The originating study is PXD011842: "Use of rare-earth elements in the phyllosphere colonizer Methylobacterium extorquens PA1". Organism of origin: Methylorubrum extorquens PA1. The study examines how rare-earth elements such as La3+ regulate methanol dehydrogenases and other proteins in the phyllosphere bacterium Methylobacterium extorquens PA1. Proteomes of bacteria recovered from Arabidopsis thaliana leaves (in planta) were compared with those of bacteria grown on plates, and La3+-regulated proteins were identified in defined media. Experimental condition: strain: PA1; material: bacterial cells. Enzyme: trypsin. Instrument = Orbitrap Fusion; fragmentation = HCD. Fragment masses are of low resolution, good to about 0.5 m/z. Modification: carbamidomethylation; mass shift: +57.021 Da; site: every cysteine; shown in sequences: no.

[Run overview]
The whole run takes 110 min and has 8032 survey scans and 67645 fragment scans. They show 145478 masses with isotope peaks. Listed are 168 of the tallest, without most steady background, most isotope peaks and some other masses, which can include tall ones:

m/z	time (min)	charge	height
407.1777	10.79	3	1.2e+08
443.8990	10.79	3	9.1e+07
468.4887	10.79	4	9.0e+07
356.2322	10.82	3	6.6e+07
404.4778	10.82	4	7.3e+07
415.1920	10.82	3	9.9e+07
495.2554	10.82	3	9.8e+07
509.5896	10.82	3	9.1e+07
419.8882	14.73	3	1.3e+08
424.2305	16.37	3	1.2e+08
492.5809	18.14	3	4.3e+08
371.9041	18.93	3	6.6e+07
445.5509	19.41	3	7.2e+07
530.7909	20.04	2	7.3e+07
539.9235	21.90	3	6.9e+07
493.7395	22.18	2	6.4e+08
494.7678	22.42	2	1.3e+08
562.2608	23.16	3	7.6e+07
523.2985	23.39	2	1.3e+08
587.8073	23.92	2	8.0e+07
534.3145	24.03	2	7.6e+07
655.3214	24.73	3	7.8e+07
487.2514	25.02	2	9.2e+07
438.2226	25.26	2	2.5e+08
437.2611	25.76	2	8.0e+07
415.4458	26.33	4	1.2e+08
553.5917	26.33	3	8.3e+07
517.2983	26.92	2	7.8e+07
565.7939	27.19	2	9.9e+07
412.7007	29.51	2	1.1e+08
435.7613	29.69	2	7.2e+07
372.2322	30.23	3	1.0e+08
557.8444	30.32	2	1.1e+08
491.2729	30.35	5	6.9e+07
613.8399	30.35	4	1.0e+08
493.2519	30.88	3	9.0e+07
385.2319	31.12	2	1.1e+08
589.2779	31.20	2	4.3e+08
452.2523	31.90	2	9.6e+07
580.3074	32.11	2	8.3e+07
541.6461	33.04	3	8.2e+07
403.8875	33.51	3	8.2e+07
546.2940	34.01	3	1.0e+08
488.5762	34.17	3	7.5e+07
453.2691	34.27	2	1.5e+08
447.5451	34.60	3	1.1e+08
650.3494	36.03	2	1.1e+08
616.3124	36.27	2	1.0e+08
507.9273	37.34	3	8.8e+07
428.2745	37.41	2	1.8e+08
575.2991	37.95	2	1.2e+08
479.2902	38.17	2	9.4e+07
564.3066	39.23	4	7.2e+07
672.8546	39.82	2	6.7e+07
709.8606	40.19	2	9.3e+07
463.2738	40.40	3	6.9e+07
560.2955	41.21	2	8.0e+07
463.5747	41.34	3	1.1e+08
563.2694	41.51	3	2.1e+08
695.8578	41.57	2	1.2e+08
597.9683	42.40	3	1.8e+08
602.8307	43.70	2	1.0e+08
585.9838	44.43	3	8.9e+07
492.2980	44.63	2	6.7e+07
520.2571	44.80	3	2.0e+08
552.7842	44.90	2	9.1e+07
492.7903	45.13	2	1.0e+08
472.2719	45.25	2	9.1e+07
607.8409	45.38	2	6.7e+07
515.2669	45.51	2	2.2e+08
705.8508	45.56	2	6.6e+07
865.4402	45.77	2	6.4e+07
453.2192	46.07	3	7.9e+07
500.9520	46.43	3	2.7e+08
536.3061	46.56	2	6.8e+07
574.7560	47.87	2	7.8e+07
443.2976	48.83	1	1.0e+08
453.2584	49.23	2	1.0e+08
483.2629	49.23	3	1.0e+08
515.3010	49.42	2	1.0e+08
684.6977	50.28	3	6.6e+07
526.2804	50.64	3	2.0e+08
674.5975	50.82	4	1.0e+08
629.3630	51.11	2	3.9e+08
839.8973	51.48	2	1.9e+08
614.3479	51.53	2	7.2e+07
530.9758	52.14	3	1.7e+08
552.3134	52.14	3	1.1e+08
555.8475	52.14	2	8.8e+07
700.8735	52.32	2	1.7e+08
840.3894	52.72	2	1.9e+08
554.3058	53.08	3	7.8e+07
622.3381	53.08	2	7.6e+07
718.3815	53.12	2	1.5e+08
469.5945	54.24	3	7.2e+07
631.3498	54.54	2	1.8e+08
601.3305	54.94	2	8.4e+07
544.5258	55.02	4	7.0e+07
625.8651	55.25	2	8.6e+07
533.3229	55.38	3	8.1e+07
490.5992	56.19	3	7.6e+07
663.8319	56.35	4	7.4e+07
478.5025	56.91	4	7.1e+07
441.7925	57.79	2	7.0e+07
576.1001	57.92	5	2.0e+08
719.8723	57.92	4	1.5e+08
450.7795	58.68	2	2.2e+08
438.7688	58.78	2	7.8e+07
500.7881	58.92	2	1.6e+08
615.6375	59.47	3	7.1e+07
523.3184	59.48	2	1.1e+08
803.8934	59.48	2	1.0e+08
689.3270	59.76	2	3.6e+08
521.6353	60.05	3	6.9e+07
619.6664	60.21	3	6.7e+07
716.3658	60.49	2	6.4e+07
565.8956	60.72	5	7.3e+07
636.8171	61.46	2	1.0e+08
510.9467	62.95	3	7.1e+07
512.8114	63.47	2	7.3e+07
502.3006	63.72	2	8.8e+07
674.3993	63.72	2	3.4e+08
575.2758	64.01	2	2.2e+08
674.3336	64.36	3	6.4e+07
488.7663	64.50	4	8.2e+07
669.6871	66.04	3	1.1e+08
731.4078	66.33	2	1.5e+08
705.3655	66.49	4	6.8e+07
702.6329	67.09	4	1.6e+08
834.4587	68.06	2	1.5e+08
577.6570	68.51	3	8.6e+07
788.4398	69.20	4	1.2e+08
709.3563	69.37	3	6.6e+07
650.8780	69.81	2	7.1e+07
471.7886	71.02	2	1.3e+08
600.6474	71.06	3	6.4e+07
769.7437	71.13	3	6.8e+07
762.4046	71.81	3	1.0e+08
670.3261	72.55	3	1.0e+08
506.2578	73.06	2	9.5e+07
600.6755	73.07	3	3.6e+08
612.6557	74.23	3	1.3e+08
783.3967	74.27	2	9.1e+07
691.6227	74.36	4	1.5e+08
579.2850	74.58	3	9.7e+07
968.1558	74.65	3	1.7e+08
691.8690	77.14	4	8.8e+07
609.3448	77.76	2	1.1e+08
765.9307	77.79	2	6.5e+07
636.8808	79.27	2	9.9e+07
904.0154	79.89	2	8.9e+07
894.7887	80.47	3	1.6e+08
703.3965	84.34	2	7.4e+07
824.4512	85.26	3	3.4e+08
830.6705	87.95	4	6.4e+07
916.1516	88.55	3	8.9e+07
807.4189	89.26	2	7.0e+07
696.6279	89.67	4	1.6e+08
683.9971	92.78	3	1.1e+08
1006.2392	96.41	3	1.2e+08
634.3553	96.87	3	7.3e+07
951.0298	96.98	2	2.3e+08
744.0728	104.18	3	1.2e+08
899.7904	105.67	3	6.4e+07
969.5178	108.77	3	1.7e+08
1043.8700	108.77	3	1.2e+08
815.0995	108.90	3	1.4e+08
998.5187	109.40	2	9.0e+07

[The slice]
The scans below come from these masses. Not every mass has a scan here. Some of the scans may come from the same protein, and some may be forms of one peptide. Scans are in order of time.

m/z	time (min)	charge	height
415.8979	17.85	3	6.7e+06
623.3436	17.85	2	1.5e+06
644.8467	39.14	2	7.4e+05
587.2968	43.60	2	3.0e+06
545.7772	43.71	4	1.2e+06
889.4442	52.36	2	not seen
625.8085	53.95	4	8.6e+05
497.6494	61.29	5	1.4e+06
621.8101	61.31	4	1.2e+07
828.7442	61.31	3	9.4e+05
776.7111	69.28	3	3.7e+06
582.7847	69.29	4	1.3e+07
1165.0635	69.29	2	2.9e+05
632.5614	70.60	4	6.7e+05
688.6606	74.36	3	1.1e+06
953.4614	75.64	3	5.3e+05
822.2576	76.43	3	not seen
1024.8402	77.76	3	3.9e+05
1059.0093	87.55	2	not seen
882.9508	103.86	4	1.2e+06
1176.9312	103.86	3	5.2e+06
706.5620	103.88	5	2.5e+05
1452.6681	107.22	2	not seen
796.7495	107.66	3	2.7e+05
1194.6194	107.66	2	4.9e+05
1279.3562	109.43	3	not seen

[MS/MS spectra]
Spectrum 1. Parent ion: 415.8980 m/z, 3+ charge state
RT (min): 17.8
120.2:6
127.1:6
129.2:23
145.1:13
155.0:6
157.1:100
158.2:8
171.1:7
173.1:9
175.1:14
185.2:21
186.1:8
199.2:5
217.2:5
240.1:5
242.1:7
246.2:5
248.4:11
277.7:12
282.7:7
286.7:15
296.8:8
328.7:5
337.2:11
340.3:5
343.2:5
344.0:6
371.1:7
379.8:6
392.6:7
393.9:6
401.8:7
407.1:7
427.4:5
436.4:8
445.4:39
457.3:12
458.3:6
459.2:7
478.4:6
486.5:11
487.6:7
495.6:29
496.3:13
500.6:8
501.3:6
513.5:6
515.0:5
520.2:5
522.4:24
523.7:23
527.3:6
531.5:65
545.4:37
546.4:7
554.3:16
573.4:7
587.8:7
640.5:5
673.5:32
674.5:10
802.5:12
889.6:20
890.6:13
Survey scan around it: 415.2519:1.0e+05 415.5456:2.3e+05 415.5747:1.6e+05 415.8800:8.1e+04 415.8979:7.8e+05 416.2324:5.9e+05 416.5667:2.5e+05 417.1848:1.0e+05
Leading candidate: ALATSEKEGLAR
Est. probability: 99%
Other possibilities: nothing close
Protein: Aldo/keto reductase (BK022_13730, A0A1S1P582, Methylorubrum extorquens)
What each peak is: 175.1 [y1]; 246.2 [y2]; 545.4 [y5]; 673.5 [y6]; 337.2 [y6++]; 802.5 [y7]; 401.8 [y7++]; 889.6 [y8]; 445.4 [y8++]; 531.5 [y10++]; 587.8 [y11++]; 185.2 [b2]; 573.4 [b6]; 436.4 [y8-H2O++]; 522.4 [y10-H2O++]; 157.1 [y1-H2O or a2]; 546.4 [y5 M+1]; 674.5 [y6 M+1]; 890.6 [y8 M+1]

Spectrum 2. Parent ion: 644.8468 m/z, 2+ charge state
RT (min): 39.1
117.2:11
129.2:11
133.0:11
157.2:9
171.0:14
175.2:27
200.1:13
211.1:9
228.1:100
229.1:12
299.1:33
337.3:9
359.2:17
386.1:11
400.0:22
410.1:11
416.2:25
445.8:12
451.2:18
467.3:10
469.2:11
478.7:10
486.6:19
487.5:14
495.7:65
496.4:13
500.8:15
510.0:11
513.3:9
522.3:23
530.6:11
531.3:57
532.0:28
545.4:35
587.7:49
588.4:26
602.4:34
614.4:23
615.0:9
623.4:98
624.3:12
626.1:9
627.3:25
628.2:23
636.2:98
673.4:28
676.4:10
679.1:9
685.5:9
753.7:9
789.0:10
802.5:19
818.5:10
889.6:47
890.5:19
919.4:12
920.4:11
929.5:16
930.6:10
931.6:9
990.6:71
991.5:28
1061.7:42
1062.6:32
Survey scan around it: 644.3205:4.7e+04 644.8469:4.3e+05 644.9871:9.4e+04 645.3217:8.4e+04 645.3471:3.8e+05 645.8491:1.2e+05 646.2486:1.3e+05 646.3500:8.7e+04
Relative to scan 1, this peptide measures about 43.01 Da heavier. Shared peaks include scan 1's y1, y5, y6, y6++, y7, y8, y10++ and y11++. Shifted by that mass: scan 1's b2 to 228.1.
Leading candidate: (carb)-ALATSEKEGLAR
Est. probability: 85%
Other possibilities: nothing close
Protein: Aldo/keto reductase (BK022_13730, A0A1S1P582, Methylorubrum extorquens)
What each peak is: 175.2 [y1]; 359.2 [y3]; 416.2 [y4]; 545.4 [y5]; 673.4 [y6]; 337.3 [y6++]; 802.5 [y7]; 889.6 [y8]; 990.6 [y9]; 495.7 [y9++]; 1061.7 [y10]; 531.3 [y10++]; 587.7 [y11++]; 228.1 [b2]; 299.1 [b3]; 400.0 [b4]; 157.2 [y1-H2O]; 469.2 [b5-H2O]; 200.1 [a2]; 636.2 [prec-H2O++]; 890.5 [y8 M+1]; 991.5 [y9 M+1]; 1062.6 [y10 M+1]

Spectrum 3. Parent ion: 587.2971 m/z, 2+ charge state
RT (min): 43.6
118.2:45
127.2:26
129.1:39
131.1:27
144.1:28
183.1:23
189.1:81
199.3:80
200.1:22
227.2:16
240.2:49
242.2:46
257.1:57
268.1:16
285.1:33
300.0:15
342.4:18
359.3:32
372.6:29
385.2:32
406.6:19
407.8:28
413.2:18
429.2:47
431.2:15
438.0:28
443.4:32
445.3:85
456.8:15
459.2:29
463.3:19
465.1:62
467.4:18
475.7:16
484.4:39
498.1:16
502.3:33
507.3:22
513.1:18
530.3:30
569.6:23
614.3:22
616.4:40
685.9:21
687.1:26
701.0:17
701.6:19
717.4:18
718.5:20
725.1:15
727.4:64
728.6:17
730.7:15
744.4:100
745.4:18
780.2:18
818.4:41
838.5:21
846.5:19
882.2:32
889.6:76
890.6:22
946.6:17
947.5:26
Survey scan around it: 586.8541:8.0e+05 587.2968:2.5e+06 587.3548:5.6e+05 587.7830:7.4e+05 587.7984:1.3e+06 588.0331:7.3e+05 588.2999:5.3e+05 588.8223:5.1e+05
Leading candidate: QVGEVTDAAQR
Est. probability: 95%
Other possibilities: nothing close
Protein: Antitoxin (Mchl_5550, B7L378, Methylorubrum extorquens)
What each peak is: 445.3 [y4]; 889.6 [y8]; 946.6 [y9]; 285.1 [b3]; 614.3 [b6]; 268.1 [b3-NH3]; 257.1 [a3]; 890.6 [y8 M+1]

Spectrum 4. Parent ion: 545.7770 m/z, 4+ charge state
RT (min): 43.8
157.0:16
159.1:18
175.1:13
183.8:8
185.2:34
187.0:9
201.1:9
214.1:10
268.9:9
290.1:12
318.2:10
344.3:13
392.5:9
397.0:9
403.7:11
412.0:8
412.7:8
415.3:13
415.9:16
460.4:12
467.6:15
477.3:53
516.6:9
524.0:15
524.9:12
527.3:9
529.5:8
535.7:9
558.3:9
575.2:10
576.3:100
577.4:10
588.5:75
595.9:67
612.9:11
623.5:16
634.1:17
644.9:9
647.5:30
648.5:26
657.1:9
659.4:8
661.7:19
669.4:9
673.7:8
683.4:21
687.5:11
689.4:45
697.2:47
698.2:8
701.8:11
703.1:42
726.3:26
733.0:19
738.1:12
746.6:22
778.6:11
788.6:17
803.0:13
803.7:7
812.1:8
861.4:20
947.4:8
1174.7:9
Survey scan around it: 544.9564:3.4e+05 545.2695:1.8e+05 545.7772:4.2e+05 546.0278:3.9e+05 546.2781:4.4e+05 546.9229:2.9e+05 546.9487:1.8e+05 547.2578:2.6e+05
Leading candidate: MWKNQHPPGNMAVLVNSTR
Est. probability: 99%
Other possibilities: nothing close
Protein: Alcohol dehydrogenase (adhA, Q49134, Methylorubrum extorquens)
What each peak is: 175.1 [y1]; 477.3 [y4]; 576.3 [y5]; 689.4 [y6]; 788.6 [y7]; 318.2 [b2]; 595.9 [b10++]; 661.7 [b11++]; 697.2 [b12++]; 746.6 [b13++]; 803.0 [b14++]; 558.3 [y5-H2O]; 290.1 [a2]; 669.4 [y13-H2O++ or b18+++]; 159.1 [imm. W]; 577.4 [y5 M+1]

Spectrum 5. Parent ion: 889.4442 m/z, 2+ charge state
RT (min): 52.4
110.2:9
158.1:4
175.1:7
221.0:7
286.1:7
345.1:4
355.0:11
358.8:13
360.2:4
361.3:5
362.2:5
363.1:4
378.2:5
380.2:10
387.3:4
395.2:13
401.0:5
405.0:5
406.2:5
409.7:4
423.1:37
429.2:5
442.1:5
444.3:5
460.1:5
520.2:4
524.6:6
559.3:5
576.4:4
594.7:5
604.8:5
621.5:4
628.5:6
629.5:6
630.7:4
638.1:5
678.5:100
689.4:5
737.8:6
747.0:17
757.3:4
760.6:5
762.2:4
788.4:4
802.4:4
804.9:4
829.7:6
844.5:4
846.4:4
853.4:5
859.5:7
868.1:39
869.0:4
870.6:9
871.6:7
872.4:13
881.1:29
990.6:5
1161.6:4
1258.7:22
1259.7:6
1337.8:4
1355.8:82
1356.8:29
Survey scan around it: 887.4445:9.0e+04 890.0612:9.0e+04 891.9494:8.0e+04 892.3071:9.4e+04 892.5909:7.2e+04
Compared with scan 4, this peptide measures about 402.21 Da lighter. Recurring here: scan 4's y1, y5 and y6.
Leading candidate: (carb)-NQHPPGNMAVLVNSTR
Est. probability: 85%
Other possibilities: nothing close
Protein: Alcohol dehydrogenase (adhA, Q49134, Methylorubrum extorquens)
What each peak is: 175.1 [y1]; 576.4 [y5]; 689.4 [y6]; 859.5 [y8]; 1161.6 [y11]; 1258.7 [y12]; 1355.8 [y13]; 678.5 [y13++]; 747.0 [y14++]; 286.1 [b2]; 423.1 [b3]; 520.2 [b4]; 345.1 [y3-H2O]; 559.3 [y5-NH3]; 406.2 [b3-NH3]; 395.2 [a3]; 110.2 [imm. H]; 1259.7 [y12 M+1]; 1356.8 [y13 M+1]

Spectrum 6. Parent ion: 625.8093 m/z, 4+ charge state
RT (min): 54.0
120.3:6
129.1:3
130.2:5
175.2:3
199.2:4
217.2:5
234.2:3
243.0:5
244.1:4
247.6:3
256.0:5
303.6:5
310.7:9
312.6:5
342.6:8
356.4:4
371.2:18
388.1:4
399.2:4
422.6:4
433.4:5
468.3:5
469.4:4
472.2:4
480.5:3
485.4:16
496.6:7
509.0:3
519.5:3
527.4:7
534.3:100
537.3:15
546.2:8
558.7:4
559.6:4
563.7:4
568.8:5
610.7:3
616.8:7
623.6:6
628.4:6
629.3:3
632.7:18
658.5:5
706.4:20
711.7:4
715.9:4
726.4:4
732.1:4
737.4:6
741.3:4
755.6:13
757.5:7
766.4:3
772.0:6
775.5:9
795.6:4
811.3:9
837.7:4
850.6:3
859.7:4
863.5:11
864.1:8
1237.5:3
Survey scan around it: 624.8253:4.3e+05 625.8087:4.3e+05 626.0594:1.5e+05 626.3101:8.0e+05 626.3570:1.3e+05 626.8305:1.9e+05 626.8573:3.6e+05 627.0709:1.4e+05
Leading candidate: RVDPCM(ox)SEVFPWDKIPAAHTK
Est. probability: 99%
Other possibilities: nothing close
Protein: Alcohol dehydrogenase (adhA, Q49134, Methylorubrum extorquens)
What each peak is: 527.4 [y5]; 737.4 [y7]; 433.4 [y8++]; 632.7 [y11++]; 755.6 [y13++]; 863.5 [y15++]; 371.2 [b3]; 468.3 [b4]; 628.4 [b5]; 775.5 [b6]; 1237.5 [b10]; 130.2 [y1-NH3]; 757.5 [b6-H2O]; 811.3 [y14-H2O++ or y14-NH3++]; 120.3 [imm. F]

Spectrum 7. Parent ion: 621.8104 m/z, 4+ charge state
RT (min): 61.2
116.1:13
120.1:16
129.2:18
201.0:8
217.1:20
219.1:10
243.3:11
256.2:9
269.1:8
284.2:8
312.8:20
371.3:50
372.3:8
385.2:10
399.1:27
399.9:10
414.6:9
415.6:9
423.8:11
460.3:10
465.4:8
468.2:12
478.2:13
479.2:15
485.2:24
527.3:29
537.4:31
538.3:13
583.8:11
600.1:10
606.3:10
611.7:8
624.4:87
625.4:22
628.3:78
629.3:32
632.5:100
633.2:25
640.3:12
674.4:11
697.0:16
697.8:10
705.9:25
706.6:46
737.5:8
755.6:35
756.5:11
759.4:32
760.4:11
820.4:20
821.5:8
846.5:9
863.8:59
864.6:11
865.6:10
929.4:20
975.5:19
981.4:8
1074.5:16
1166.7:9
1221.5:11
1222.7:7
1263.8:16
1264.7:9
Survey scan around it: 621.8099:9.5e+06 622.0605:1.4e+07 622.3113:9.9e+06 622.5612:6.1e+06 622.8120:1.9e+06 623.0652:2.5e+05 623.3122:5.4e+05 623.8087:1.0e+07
Compared with scan 6, this peptide measures about 16.00 Da lighter. Shared peaks include that scan's b3, b5, y5, y7, y11++, y13++ and y15++. Shifted by that mass: scan 6's b6 to 759.4, b10 to 1221.5.
Leading candidate: RVDPCMSEVFPWDKIPAAHTK
Est. probability: 99%
Other possibilities: nothing close
Protein: Alcohol dehydrogenase (adhA, Q49134, Methylorubrum extorquens)
What each peak is: 385.2 [y3]; 527.3 [y5]; 624.4 [y6]; 312.8 [y6++]; 737.5 [y7]; 865.6 [y8]; 1166.7 [y10]; 1263.8 [y11]; 632.5 [y11++]; 705.9 [y12++]; 755.6 [y13++]; 863.8 [y15++]; 929.4 [y16++]; 256.2 [b2]; 371.3 [b3]; 628.3 [b5]; 759.4 [b6]; 846.5 [b7]; 423.8 [b7++]; 975.5 [b8]; 1074.5 [b9]; 1221.5 [b10]; 611.7 [b10++]; 697.0 [y12-H2O++]; 129.2 [a1 or y1-H2O]; 120.1 [imm. F]; 372.3 [b3 M+1]; 625.4 [y6 M+1]; 629.3 [b5 M+1]; 760.4 [b6 M+1]; 1222.7 [b10 M+1]; 1264.7 [y11 M+1]

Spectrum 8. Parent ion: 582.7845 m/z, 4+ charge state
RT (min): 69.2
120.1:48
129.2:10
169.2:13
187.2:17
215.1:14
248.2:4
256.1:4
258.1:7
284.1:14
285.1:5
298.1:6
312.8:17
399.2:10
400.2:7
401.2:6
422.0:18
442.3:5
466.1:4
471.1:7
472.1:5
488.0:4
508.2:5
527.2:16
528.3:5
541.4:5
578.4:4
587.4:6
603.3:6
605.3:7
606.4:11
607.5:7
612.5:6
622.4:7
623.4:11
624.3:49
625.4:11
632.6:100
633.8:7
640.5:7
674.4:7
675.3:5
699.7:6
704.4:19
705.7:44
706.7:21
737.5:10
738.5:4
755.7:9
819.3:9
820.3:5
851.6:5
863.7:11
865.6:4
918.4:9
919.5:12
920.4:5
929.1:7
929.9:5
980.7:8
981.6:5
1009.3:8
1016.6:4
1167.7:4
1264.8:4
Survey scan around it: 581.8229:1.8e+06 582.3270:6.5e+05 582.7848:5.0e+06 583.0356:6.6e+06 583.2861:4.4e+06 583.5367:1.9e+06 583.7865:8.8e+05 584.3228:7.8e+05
Against scan 7, this peptide measures about 156.10 Da lighter. Recurring here: scan 7's y6, y6++, y7, y8, y11++, y13++, y15++ and y16++. Shifted by that mass: that scan's b3 to 215.1 (b2 here), b6 to 603.3 (b5 here), b8 to 819.3 (b7 here), b9 to 918.4 (b8 here).
Leading candidate: VDPCMSEVFPWDKIPAAHTK
Est. probability: 99%
Other possibilities: nothing close
Protein: Alcohol dehydrogenase (adhA, Q49134, Methylorubrum extorquens)
What each peak is: 248.2 [y2]; 527.2 [y5]; 624.3 [y6]; 312.8 [y6++]; 737.5 [y7]; 865.6 [y8]; 980.7 [y9]; 632.6 [y11++]; 422.0 [y11+++]; 755.7 [y13++]; 863.7 [y15++]; 929.1 [y16++]; 1009.3 [y17++]; 215.1 [b2]; 603.3 [b5]; 819.3 [b7]; 918.4 [b8]; 129.2 [y1-H2O]; 606.4 [y6-H2O]; 623.4 [y11-H2O++]; 187.2 [a2]; 284.1 [a3]; 705.7 [y18+++ or y12++]; 120.1 [imm. F]; 528.3 [y5 M+1]; 625.4 [y6 M+1]; 738.5 [y7 M+1]; 820.3 [b7 M+1]; 981.6 [y9 M+1]

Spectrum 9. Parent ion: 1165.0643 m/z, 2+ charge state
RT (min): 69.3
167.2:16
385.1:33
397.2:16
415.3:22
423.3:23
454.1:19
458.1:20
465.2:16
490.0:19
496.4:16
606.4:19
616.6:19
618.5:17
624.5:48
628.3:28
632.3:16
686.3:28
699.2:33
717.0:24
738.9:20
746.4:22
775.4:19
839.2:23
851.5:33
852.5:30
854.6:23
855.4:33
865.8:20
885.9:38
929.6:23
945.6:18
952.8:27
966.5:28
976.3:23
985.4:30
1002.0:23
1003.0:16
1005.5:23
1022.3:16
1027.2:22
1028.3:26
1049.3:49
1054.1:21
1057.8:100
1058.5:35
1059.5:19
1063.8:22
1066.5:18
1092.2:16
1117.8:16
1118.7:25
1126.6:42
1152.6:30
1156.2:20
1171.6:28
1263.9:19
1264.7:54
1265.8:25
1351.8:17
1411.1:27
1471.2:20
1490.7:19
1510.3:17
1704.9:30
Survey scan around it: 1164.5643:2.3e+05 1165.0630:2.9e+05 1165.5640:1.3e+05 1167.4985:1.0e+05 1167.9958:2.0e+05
Leading candidate: VDPCMSEVFPWDKIPAAHTK with an M+1 precursor
Est. probability: 65%
Other possibilities: nothing close
Protein: Alcohol dehydrogenase (adhA, Q49134, Methylorubrum extorquens), if the peptide is right
What each peak is: 385.1 [y3]; 624.5 [y6]; 865.8 [y8]; 1263.9 [y11]; 1411.1 [y12]; 1057.8 [y18++]; 1704.9 [b14]; 606.4 [y6-H2O]

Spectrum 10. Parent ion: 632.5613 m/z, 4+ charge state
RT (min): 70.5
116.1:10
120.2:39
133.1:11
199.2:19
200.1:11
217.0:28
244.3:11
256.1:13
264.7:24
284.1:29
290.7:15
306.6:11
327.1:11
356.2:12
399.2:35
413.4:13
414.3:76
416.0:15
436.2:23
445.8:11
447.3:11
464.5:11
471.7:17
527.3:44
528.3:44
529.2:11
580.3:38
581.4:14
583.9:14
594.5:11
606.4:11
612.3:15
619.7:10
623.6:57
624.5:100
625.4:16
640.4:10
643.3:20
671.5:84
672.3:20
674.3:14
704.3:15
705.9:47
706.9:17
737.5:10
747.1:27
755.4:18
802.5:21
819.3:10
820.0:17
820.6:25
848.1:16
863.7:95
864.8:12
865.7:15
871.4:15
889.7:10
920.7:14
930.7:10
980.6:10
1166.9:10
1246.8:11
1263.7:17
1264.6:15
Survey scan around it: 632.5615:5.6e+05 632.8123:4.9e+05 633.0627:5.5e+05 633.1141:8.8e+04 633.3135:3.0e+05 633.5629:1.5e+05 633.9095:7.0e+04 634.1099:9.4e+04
Relative to scan 7, the neutral mass is about 43.00 Da heavier. Recurring here: that scan's y5, y6, y7, y8, y11, y12++, y13++ and y15++. Shifted by that mass: that scan's b3 to 414.3, b5 to 671.5, b6 to 802.5.
Leading candidate: (carb)-RVDPCMSEVFPWDKIPAAHTK
Est. probability: 85%
Other possibilities: nothing close
Protein: Alcohol dehydrogenase (adhA, Q49134, Methylorubrum extorquens)
What each peak is: 527.3 [y5]; 624.5 [y6]; 737.5 [y7]; 865.7 [y8]; 980.6 [y9]; 583.9 [y10++]; 1263.7 [y11]; 705.9 [y12++]; 755.4 [y13++]; 820.0 [y14++]; 863.7 [y15++]; 414.3 [b3]; 256.1 [b4++]; 671.5 [b5]; 802.5 [b6]; 606.4 [y6-H2O]; 871.4 [b7-H2O]; 623.6 [y11-H2O++ or b10-H2O++]; 120.2 [imm. F]; 625.4 [y6 M+1]; 672.3 [b5 M+1]

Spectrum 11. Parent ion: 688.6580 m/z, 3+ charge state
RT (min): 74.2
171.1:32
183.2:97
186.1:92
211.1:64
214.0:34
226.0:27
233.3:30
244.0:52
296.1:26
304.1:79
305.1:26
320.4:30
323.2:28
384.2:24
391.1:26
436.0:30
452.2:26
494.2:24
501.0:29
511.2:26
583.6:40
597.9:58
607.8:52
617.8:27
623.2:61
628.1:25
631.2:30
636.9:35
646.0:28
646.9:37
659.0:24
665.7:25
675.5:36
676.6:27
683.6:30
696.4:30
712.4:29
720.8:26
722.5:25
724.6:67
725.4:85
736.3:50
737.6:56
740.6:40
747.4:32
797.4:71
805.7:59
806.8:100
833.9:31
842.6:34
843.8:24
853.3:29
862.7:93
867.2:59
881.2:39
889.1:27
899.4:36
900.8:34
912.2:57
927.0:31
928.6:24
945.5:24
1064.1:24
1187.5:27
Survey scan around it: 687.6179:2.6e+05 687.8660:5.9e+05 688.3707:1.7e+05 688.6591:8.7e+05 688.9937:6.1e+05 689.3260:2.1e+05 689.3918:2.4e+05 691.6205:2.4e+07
Leading candidate: ENPIYPYWHQIGFDER
Est. probability: 99%
Other possibilities: nothing close
Protein: Aldo/keto reductase (BK022_13730, A0A1S1P582, Methylorubrum extorquens)
What each peak is: 304.1 [y2]; 623.2 [y5]; 736.3 [y6]; 1187.5 [y9]; 724.6 [y11++]; 805.7 [y12++]; 862.7 [y13++]; 607.8 [y14+++]; 244.0 [b2]; 881.2 [b14++]; 945.5 [b15++]; 853.3 [y13-H2O++]; 226.0 [b2-H2O]; 323.2 [b3-H2O]; 436.0 [b4-H2O]; 712.4 [b11-H2O++]

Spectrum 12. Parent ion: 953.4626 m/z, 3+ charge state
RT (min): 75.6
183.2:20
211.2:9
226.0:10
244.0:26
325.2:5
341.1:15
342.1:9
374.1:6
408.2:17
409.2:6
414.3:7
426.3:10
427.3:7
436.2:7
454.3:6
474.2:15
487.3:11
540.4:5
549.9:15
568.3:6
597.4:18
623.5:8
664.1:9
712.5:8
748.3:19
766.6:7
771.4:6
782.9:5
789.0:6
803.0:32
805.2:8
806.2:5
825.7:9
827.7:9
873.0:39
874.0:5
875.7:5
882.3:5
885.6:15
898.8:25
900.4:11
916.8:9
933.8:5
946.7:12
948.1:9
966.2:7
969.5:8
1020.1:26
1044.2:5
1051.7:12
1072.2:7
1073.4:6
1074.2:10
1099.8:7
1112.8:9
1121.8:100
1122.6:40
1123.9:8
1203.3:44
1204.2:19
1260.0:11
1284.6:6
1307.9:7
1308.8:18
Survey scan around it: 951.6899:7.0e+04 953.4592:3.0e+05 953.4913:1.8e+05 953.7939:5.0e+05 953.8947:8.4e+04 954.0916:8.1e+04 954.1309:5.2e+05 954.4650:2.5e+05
Against scan 11, the neutral mass is about 794.41 Da heavier. The peaks in common include that scan's b2. Moved by the same mass, divided by the ion's charge: that scan's y11++ to 1121.8 (y18++ here), y12++ to 1203.3 (y19++ here), y13++ to 1260.0 (y20++ here).
Leading candidate: ENPIYPYWHQIGFDERNPKPTAW
Est. probability: 90%
Other possibilities: nothing close
Protein: Aldo/keto reductase (BK022_13730, A0A1S1P582, Methylorubrum extorquens)
What each peak is: 474.2 [y4]; 969.5 [y8]; 549.9 [y9++]; 898.8 [y15++]; 1121.8 [y18++]; 748.3 [y18+++]; 1203.3 [y19++]; 1260.0 [y20++]; 244.0 [b2]; 341.1 [b3]; 454.3 [b4]; 885.6 [b22+++]; 226.0 [b2-H2O]; 436.2 [b4-H2O]; 712.5 [b11-H2O++]

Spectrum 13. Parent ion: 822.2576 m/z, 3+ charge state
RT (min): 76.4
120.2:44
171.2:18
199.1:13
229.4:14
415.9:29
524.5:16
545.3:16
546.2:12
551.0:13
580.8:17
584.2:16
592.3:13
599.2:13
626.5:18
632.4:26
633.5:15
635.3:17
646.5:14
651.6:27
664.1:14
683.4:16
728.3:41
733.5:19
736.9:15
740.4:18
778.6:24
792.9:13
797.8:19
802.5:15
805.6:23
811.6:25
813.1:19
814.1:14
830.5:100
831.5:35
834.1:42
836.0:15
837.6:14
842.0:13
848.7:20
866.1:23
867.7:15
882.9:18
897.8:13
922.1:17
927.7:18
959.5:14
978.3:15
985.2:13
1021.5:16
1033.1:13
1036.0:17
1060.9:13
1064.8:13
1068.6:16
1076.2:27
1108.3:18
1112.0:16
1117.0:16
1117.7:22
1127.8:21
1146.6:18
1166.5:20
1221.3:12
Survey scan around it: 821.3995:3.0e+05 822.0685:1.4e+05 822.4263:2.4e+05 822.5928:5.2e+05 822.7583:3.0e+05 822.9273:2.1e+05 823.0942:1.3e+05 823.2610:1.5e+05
Leading candidate: none found

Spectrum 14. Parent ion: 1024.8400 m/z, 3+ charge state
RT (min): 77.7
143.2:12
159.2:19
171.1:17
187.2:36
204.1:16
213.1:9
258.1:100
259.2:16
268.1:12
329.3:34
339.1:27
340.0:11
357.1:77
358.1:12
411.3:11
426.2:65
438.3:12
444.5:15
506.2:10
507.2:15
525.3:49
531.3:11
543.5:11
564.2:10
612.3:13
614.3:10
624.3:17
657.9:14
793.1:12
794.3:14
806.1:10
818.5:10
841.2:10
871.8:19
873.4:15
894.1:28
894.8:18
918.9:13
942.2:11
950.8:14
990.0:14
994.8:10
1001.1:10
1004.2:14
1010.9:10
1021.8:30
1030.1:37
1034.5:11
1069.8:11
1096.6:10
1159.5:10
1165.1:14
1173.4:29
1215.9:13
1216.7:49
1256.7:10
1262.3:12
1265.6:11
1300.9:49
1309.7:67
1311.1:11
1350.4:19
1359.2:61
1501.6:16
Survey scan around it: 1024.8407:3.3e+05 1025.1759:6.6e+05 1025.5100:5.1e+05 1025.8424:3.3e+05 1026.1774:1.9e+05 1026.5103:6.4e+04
Leading candidate: SVAVVSVSNDGSAIGTQWSCAHGDVASLIGK
Est. probability: 90%
Other possibilities: nothing close
Protein: Uncharacterized protein (BK022_12090, A0A1S1P486, Methylorubrum extorquens)
What each peak is: 204.1 [y2]; 894.1 [y17++]; 950.8 [y18++]; 1215.9 [y24++]; 1265.6 [y25++]; 873.4 [y26+++]; 187.2 [b2]; 258.1 [b3]; 357.1 [b4]; 1173.4 [b13]; 806.1 [y15-H2O++]; 1256.7 [y25-H2O++]; 339.1 [b4-H2O]; 438.3 [b5-H2O]; 525.3 [b6-H2O]; 624.3 [b7-H2O]; 614.3 [y12++ or a7]; 657.9 [y19+++ or y13++]; 358.1 [b4 M+1]

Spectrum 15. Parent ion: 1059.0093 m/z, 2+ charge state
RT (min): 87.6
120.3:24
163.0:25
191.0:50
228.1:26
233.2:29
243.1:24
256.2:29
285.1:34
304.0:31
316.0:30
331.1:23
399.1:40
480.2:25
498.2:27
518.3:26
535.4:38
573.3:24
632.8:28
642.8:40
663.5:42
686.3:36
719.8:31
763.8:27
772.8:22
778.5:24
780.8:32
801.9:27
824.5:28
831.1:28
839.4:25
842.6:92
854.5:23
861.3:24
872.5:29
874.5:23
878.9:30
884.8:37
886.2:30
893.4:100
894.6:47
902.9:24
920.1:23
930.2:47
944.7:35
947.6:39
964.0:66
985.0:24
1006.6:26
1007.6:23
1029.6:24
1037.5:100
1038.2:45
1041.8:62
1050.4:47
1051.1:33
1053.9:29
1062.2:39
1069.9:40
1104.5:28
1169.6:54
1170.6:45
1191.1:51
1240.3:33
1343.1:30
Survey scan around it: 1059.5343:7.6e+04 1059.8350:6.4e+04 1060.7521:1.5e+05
Leading candidate: no confident match

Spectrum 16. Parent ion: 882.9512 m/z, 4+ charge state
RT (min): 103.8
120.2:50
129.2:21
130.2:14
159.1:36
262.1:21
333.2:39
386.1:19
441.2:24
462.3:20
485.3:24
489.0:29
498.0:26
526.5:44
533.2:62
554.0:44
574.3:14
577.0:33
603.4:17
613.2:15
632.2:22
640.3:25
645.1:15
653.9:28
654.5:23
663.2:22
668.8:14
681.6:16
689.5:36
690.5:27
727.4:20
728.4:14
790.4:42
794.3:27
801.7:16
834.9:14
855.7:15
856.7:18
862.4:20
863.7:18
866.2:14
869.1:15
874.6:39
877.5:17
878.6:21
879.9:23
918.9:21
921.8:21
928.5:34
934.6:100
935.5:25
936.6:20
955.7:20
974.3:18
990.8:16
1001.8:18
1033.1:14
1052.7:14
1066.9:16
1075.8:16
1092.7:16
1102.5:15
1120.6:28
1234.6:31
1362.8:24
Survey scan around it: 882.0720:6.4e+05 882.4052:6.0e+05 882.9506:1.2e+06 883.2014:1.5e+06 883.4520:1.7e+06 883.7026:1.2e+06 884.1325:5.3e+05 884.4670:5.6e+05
Leading candidate: SGLKVPVLSLGTATFGGTDAFFQNWGSTGVAEASR
Est. probability: 99%
Other possibilities: nothing close
Protein: Aldo/keto reductase (BK022_13730, A0A1S1P582, Methylorubrum extorquens)
What each peak is: 262.1 [y2]; 333.2 [y3]; 462.3 [y4]; 533.2 [y5]; 632.2 [y6]; 689.5 [y7]; 790.4 [y8]; 877.5 [y9]; 934.6 [y10]; 1120.6 [y11]; 1234.6 [y12]; 1362.8 [y13]; 921.8 [y17++]; 386.1 [b4]; 485.3 [b5]; 441.2 [b9++]; 498.0 [b10++]; 526.5 [b11++]; 577.0 [b12++]; 663.2 [b14++]; 1102.5 [y11-H2O]; 1001.8 [b21-H2O++]; 878.6 [prec-H2O++++]; 120.2 [imm. F]; 159.1 [imm. W]; 935.5 [y10 M+1]

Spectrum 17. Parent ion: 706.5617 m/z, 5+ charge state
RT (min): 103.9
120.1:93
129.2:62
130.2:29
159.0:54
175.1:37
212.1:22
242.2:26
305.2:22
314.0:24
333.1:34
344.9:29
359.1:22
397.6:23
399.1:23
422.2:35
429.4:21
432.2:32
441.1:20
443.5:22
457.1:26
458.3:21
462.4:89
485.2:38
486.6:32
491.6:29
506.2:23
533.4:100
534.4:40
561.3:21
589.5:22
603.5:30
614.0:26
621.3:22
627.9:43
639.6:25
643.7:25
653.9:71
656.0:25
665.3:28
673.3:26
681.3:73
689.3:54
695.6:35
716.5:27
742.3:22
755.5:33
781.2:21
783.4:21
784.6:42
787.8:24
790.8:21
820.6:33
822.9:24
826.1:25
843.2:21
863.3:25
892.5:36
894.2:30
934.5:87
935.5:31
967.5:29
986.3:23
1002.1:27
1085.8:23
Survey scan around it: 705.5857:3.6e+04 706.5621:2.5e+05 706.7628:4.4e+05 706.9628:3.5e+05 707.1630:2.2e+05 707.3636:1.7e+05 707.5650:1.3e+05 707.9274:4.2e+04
The same neutral mass as scan 16, in a different charge state and at about the same time. Shared peaks include scan 16's b5, b9++, y3, y4, y5, y7 and y10.
Leading candidate: SGLKVPVLSLGTATFGGTDAFFQNWGSTGVAEASR
Est. probability: 90%
Other possibilities: nothing close
Protein: Aldo/keto reductase (BK022_13730, A0A1S1P582, Methylorubrum extorquens)
What each peak is: 175.1 [y1]; 333.1 [y3]; 462.4 [y4]; 533.4 [y5]; 689.3 [y7]; 934.5 [y10]; 755.5 [y14++]; 485.2 [b5]; 681.3 [b7]; 441.1 [b9++]; 784.6 [b17-H2O++]; 120.1 [imm. F]; 159.0 [imm. W]; 534.4 [y5 M+1]; 935.5 [y10 M+1]

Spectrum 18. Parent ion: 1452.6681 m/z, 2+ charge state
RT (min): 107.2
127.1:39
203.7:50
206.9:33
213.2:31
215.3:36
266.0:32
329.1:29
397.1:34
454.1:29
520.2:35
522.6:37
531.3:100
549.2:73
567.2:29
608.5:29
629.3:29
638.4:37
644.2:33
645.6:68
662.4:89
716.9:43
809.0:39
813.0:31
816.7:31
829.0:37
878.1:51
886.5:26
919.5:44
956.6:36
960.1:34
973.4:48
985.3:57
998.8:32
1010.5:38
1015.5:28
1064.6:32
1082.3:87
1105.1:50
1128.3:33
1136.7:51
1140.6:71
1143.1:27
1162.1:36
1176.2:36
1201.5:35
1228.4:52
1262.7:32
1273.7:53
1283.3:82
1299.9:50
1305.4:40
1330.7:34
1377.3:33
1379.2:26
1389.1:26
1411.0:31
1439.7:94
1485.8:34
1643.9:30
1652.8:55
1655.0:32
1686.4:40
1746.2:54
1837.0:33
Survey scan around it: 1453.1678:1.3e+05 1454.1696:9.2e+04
Leading candidate: none found

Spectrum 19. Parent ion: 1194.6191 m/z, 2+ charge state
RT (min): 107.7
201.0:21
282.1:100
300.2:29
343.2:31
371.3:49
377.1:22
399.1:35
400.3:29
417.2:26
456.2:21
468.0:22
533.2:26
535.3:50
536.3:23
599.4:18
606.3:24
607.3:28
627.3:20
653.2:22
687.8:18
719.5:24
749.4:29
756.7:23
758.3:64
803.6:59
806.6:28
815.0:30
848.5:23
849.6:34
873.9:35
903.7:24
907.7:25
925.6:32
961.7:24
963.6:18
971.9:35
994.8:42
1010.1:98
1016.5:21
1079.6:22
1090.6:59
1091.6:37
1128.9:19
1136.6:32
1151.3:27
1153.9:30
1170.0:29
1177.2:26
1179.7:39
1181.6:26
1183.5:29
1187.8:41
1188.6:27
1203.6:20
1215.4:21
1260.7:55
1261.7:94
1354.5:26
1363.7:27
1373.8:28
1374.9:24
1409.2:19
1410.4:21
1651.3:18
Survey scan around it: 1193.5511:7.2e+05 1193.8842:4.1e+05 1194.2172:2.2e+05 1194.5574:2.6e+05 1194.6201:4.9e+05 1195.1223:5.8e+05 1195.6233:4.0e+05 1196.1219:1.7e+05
Leading candidate: LSVAPSTMDLLGLELELASASDR
Est. probability: 99%
Other possibilities: nothing close
Protein: Chromosome partitioning protein ParA (BK022_08085, A0A1S1P237, Methylorubrum extorquens)
What each peak is: 377.1 [y3]; 535.3 [y5]; 606.3 [y6]; 719.5 [y7]; 848.5 [y8]; 961.7 [y9]; 1090.6 [y10]; 1203.6 [y11]; 1260.7 [y12]; 1373.8 [y13]; 687.8 [y13++]; 201.0 [b2]; 300.2 [b3]; 371.3 [b4]; 282.1 [b3-H2O]; 343.2 [a4]; 536.3 [y5 M+1]; 1091.6 [y10 M+1]; 1374.9 [y13 M+1]

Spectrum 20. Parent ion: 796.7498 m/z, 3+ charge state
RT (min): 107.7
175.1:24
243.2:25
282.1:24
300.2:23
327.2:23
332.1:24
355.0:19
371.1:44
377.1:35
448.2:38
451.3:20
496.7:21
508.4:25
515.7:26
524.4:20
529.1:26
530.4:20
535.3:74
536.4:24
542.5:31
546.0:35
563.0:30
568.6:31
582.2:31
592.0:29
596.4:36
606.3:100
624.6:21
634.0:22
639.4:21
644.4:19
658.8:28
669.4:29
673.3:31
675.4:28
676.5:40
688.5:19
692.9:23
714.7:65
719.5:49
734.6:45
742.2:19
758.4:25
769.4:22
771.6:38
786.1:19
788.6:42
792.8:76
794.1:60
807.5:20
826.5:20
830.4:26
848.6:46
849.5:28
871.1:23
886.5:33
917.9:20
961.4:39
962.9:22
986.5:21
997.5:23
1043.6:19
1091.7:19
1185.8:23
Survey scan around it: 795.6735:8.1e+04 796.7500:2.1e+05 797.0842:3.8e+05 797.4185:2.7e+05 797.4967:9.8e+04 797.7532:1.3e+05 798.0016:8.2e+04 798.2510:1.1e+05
Same neutral mass as scan 19, in a different charge state and at about the same time. Recurring here: that scan's b3, b4, y3, y5, y6, y7, y8 and y9.
Leading candidate: LSVAPSTMDLLGLELELASASDR
Est. probability: 99%
Other possibilities: nothing close
Protein: Chromosome partitioning protein ParA (BK022_08085, A0A1S1P237, Methylorubrum extorquens)
What each peak is: 175.1 [y1]; 377.1 [y3]; 448.2 [y4]; 535.3 [y5]; 606.3 [y6]; 719.5 [y7]; 848.6 [y8]; 961.4 [y9]; 546.0 [y10++]; 917.9 [y17++]; 300.2 [b3]; 371.1 [b4]; 1185.8 [b12]; 714.7 [b14++]; 830.4 [y8-H2O]; 282.1 [b3-H2O]; 769.4 [b8-H2O]; 826.5 [b16-H2O++]; 997.5 [b10-H2O or b20-H2O++]; 536.4 [y5 M+1]; 849.5 [y8 M+1]

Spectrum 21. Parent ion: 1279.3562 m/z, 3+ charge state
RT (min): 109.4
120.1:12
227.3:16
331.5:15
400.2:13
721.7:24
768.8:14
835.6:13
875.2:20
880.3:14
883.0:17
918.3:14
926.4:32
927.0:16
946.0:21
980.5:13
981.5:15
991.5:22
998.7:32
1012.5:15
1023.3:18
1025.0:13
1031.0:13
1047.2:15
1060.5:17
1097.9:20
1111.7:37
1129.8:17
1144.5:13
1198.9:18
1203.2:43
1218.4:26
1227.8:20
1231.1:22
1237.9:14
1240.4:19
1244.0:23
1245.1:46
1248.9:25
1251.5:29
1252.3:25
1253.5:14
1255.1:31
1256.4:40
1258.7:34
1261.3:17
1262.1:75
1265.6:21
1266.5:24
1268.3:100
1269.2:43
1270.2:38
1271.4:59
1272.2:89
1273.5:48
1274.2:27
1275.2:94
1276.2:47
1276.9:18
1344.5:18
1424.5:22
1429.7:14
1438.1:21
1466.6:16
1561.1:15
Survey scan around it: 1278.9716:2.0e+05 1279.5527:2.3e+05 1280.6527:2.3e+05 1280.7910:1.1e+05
Leading candidate: TTTAINLGTALAAIGEQVLVIDLDPQGNASTGLGIDRR with an M+1 precursor
Est. probability: 30%
Other possibilities: TTTAIN(deam)LGTALAAIGEQVLVIDLDPQGNASTGLGIDRR (prob. 10%)
Deamidation and a 13C precursor both add about 1 Da.
Protein: Chromosome partitioning protein ParA (BK022_08085, A0A1S1P237, Methylorubrum extorquens), if the peptide is right
What each peak is (best match): 1344.5 [y13]; 835.6 [y16++]; 1262.1 [y24++]; 927.0 [y27+++]; 1561.1 [y31++]; 1111.7 [b12-NH3]

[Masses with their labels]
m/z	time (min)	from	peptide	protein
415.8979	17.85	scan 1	ALATSEKEGLAR	Aldo/keto reductase (A0A1S1P582)
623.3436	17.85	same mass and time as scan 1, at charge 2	ALATSEKEGLAR	Aldo/keto reductase (A0A1S1P582)
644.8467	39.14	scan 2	(carb)-ALATSEKEGLAR	Aldo/keto reductase (A0A1S1P582)
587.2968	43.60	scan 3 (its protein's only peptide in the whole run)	QVGEVTDAAQR	Antitoxin (B7L378) (rests on one peptide)
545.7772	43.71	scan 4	MWKNQHPPGNMAVLVNSTR	adhA
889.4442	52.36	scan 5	(carb)-NQHPPGNMAVLVNSTR	adhA
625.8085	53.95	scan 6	RVDPCM(ox)SEVFPWDKIPAAHTK	adhA
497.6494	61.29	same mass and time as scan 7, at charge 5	RVDPCMSEVFPWDKIPAAHTK	adhA
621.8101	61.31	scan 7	RVDPCMSEVFPWDKIPAAHTK	adhA
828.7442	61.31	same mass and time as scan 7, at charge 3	RVDPCMSEVFPWDKIPAAHTK	adhA
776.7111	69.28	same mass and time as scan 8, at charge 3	VDPCMSEVFPWDKIPAAHTK	adhA
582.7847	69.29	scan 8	VDPCMSEVFPWDKIPAAHTK	adhA
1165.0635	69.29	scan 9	VDPCMSEVFPWDKIPAAHTK with an M+1 precursor (uncertain)	adhA, if the peptide is right
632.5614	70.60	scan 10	(carb)-RVDPCMSEVFPWDKIPAAHTK	adhA
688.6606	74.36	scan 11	ENPIYPYWHQIGFDER	Aldo/keto reductase (A0A1S1P582)
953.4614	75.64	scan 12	ENPIYPYWHQIGFDERNPKPTAW	Aldo/keto reductase (A0A1S1P582)
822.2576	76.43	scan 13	unknown	-
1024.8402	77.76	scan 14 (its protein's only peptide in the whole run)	SVAVVSVSNDGSAIGTQWSCAHGDVASLIGK	Uncharacterized protein (A0A1S1P486) (rests on one peptide)
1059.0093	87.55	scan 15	unknown	-
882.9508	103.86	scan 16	SGLKVPVLSLGTATFGGTDAFFQNWGSTGVAEASR	Aldo/keto reductase (A0A1S1P582)
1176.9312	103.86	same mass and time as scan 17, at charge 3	SGLKVPVLSLGTATFGGTDAFFQNWGSTGVAEASR	Aldo/keto reductase (A0A1S1P582)
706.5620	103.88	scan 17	SGLKVPVLSLGTATFGGTDAFFQNWGSTGVAEASR	Aldo/keto reductase (A0A1S1P582)
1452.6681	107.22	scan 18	unknown	-
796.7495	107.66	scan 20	LSVAPSTMDLLGLELELASASDR	Chromosome partitioning protein ParA (A0A1S1P237)
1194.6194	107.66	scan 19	LSVAPSTMDLLGLELELASASDR	Chromosome partitioning protein ParA (A0A1S1P237)
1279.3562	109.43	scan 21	TTTAINLGTALAAIGEQVLVIDLDPQGNASTGLGIDRR with an M+1 precursor (only a guess)	Chromosome partitioning protein ParA (A0A1S1P237), if the peptide is right

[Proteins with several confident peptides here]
- Scans 1, 2, 11, 12, 16 and 17: 4 peptides of Aldo/keto reductase (BK022_13730, A0A1S1P582, Methylorubrum extorquens). These scans cover residues 9-43, 168-179 and 322-344 of its 344 residues.
- Scans 4, 5, 6, 7, 8 and 10: 4 peptides of Alcohol dehydrogenase (adhA, Q49134, Methylorubrum extorquens). These scans cover residues 375-414 of its 432 residues. Scan 9 may belong here too.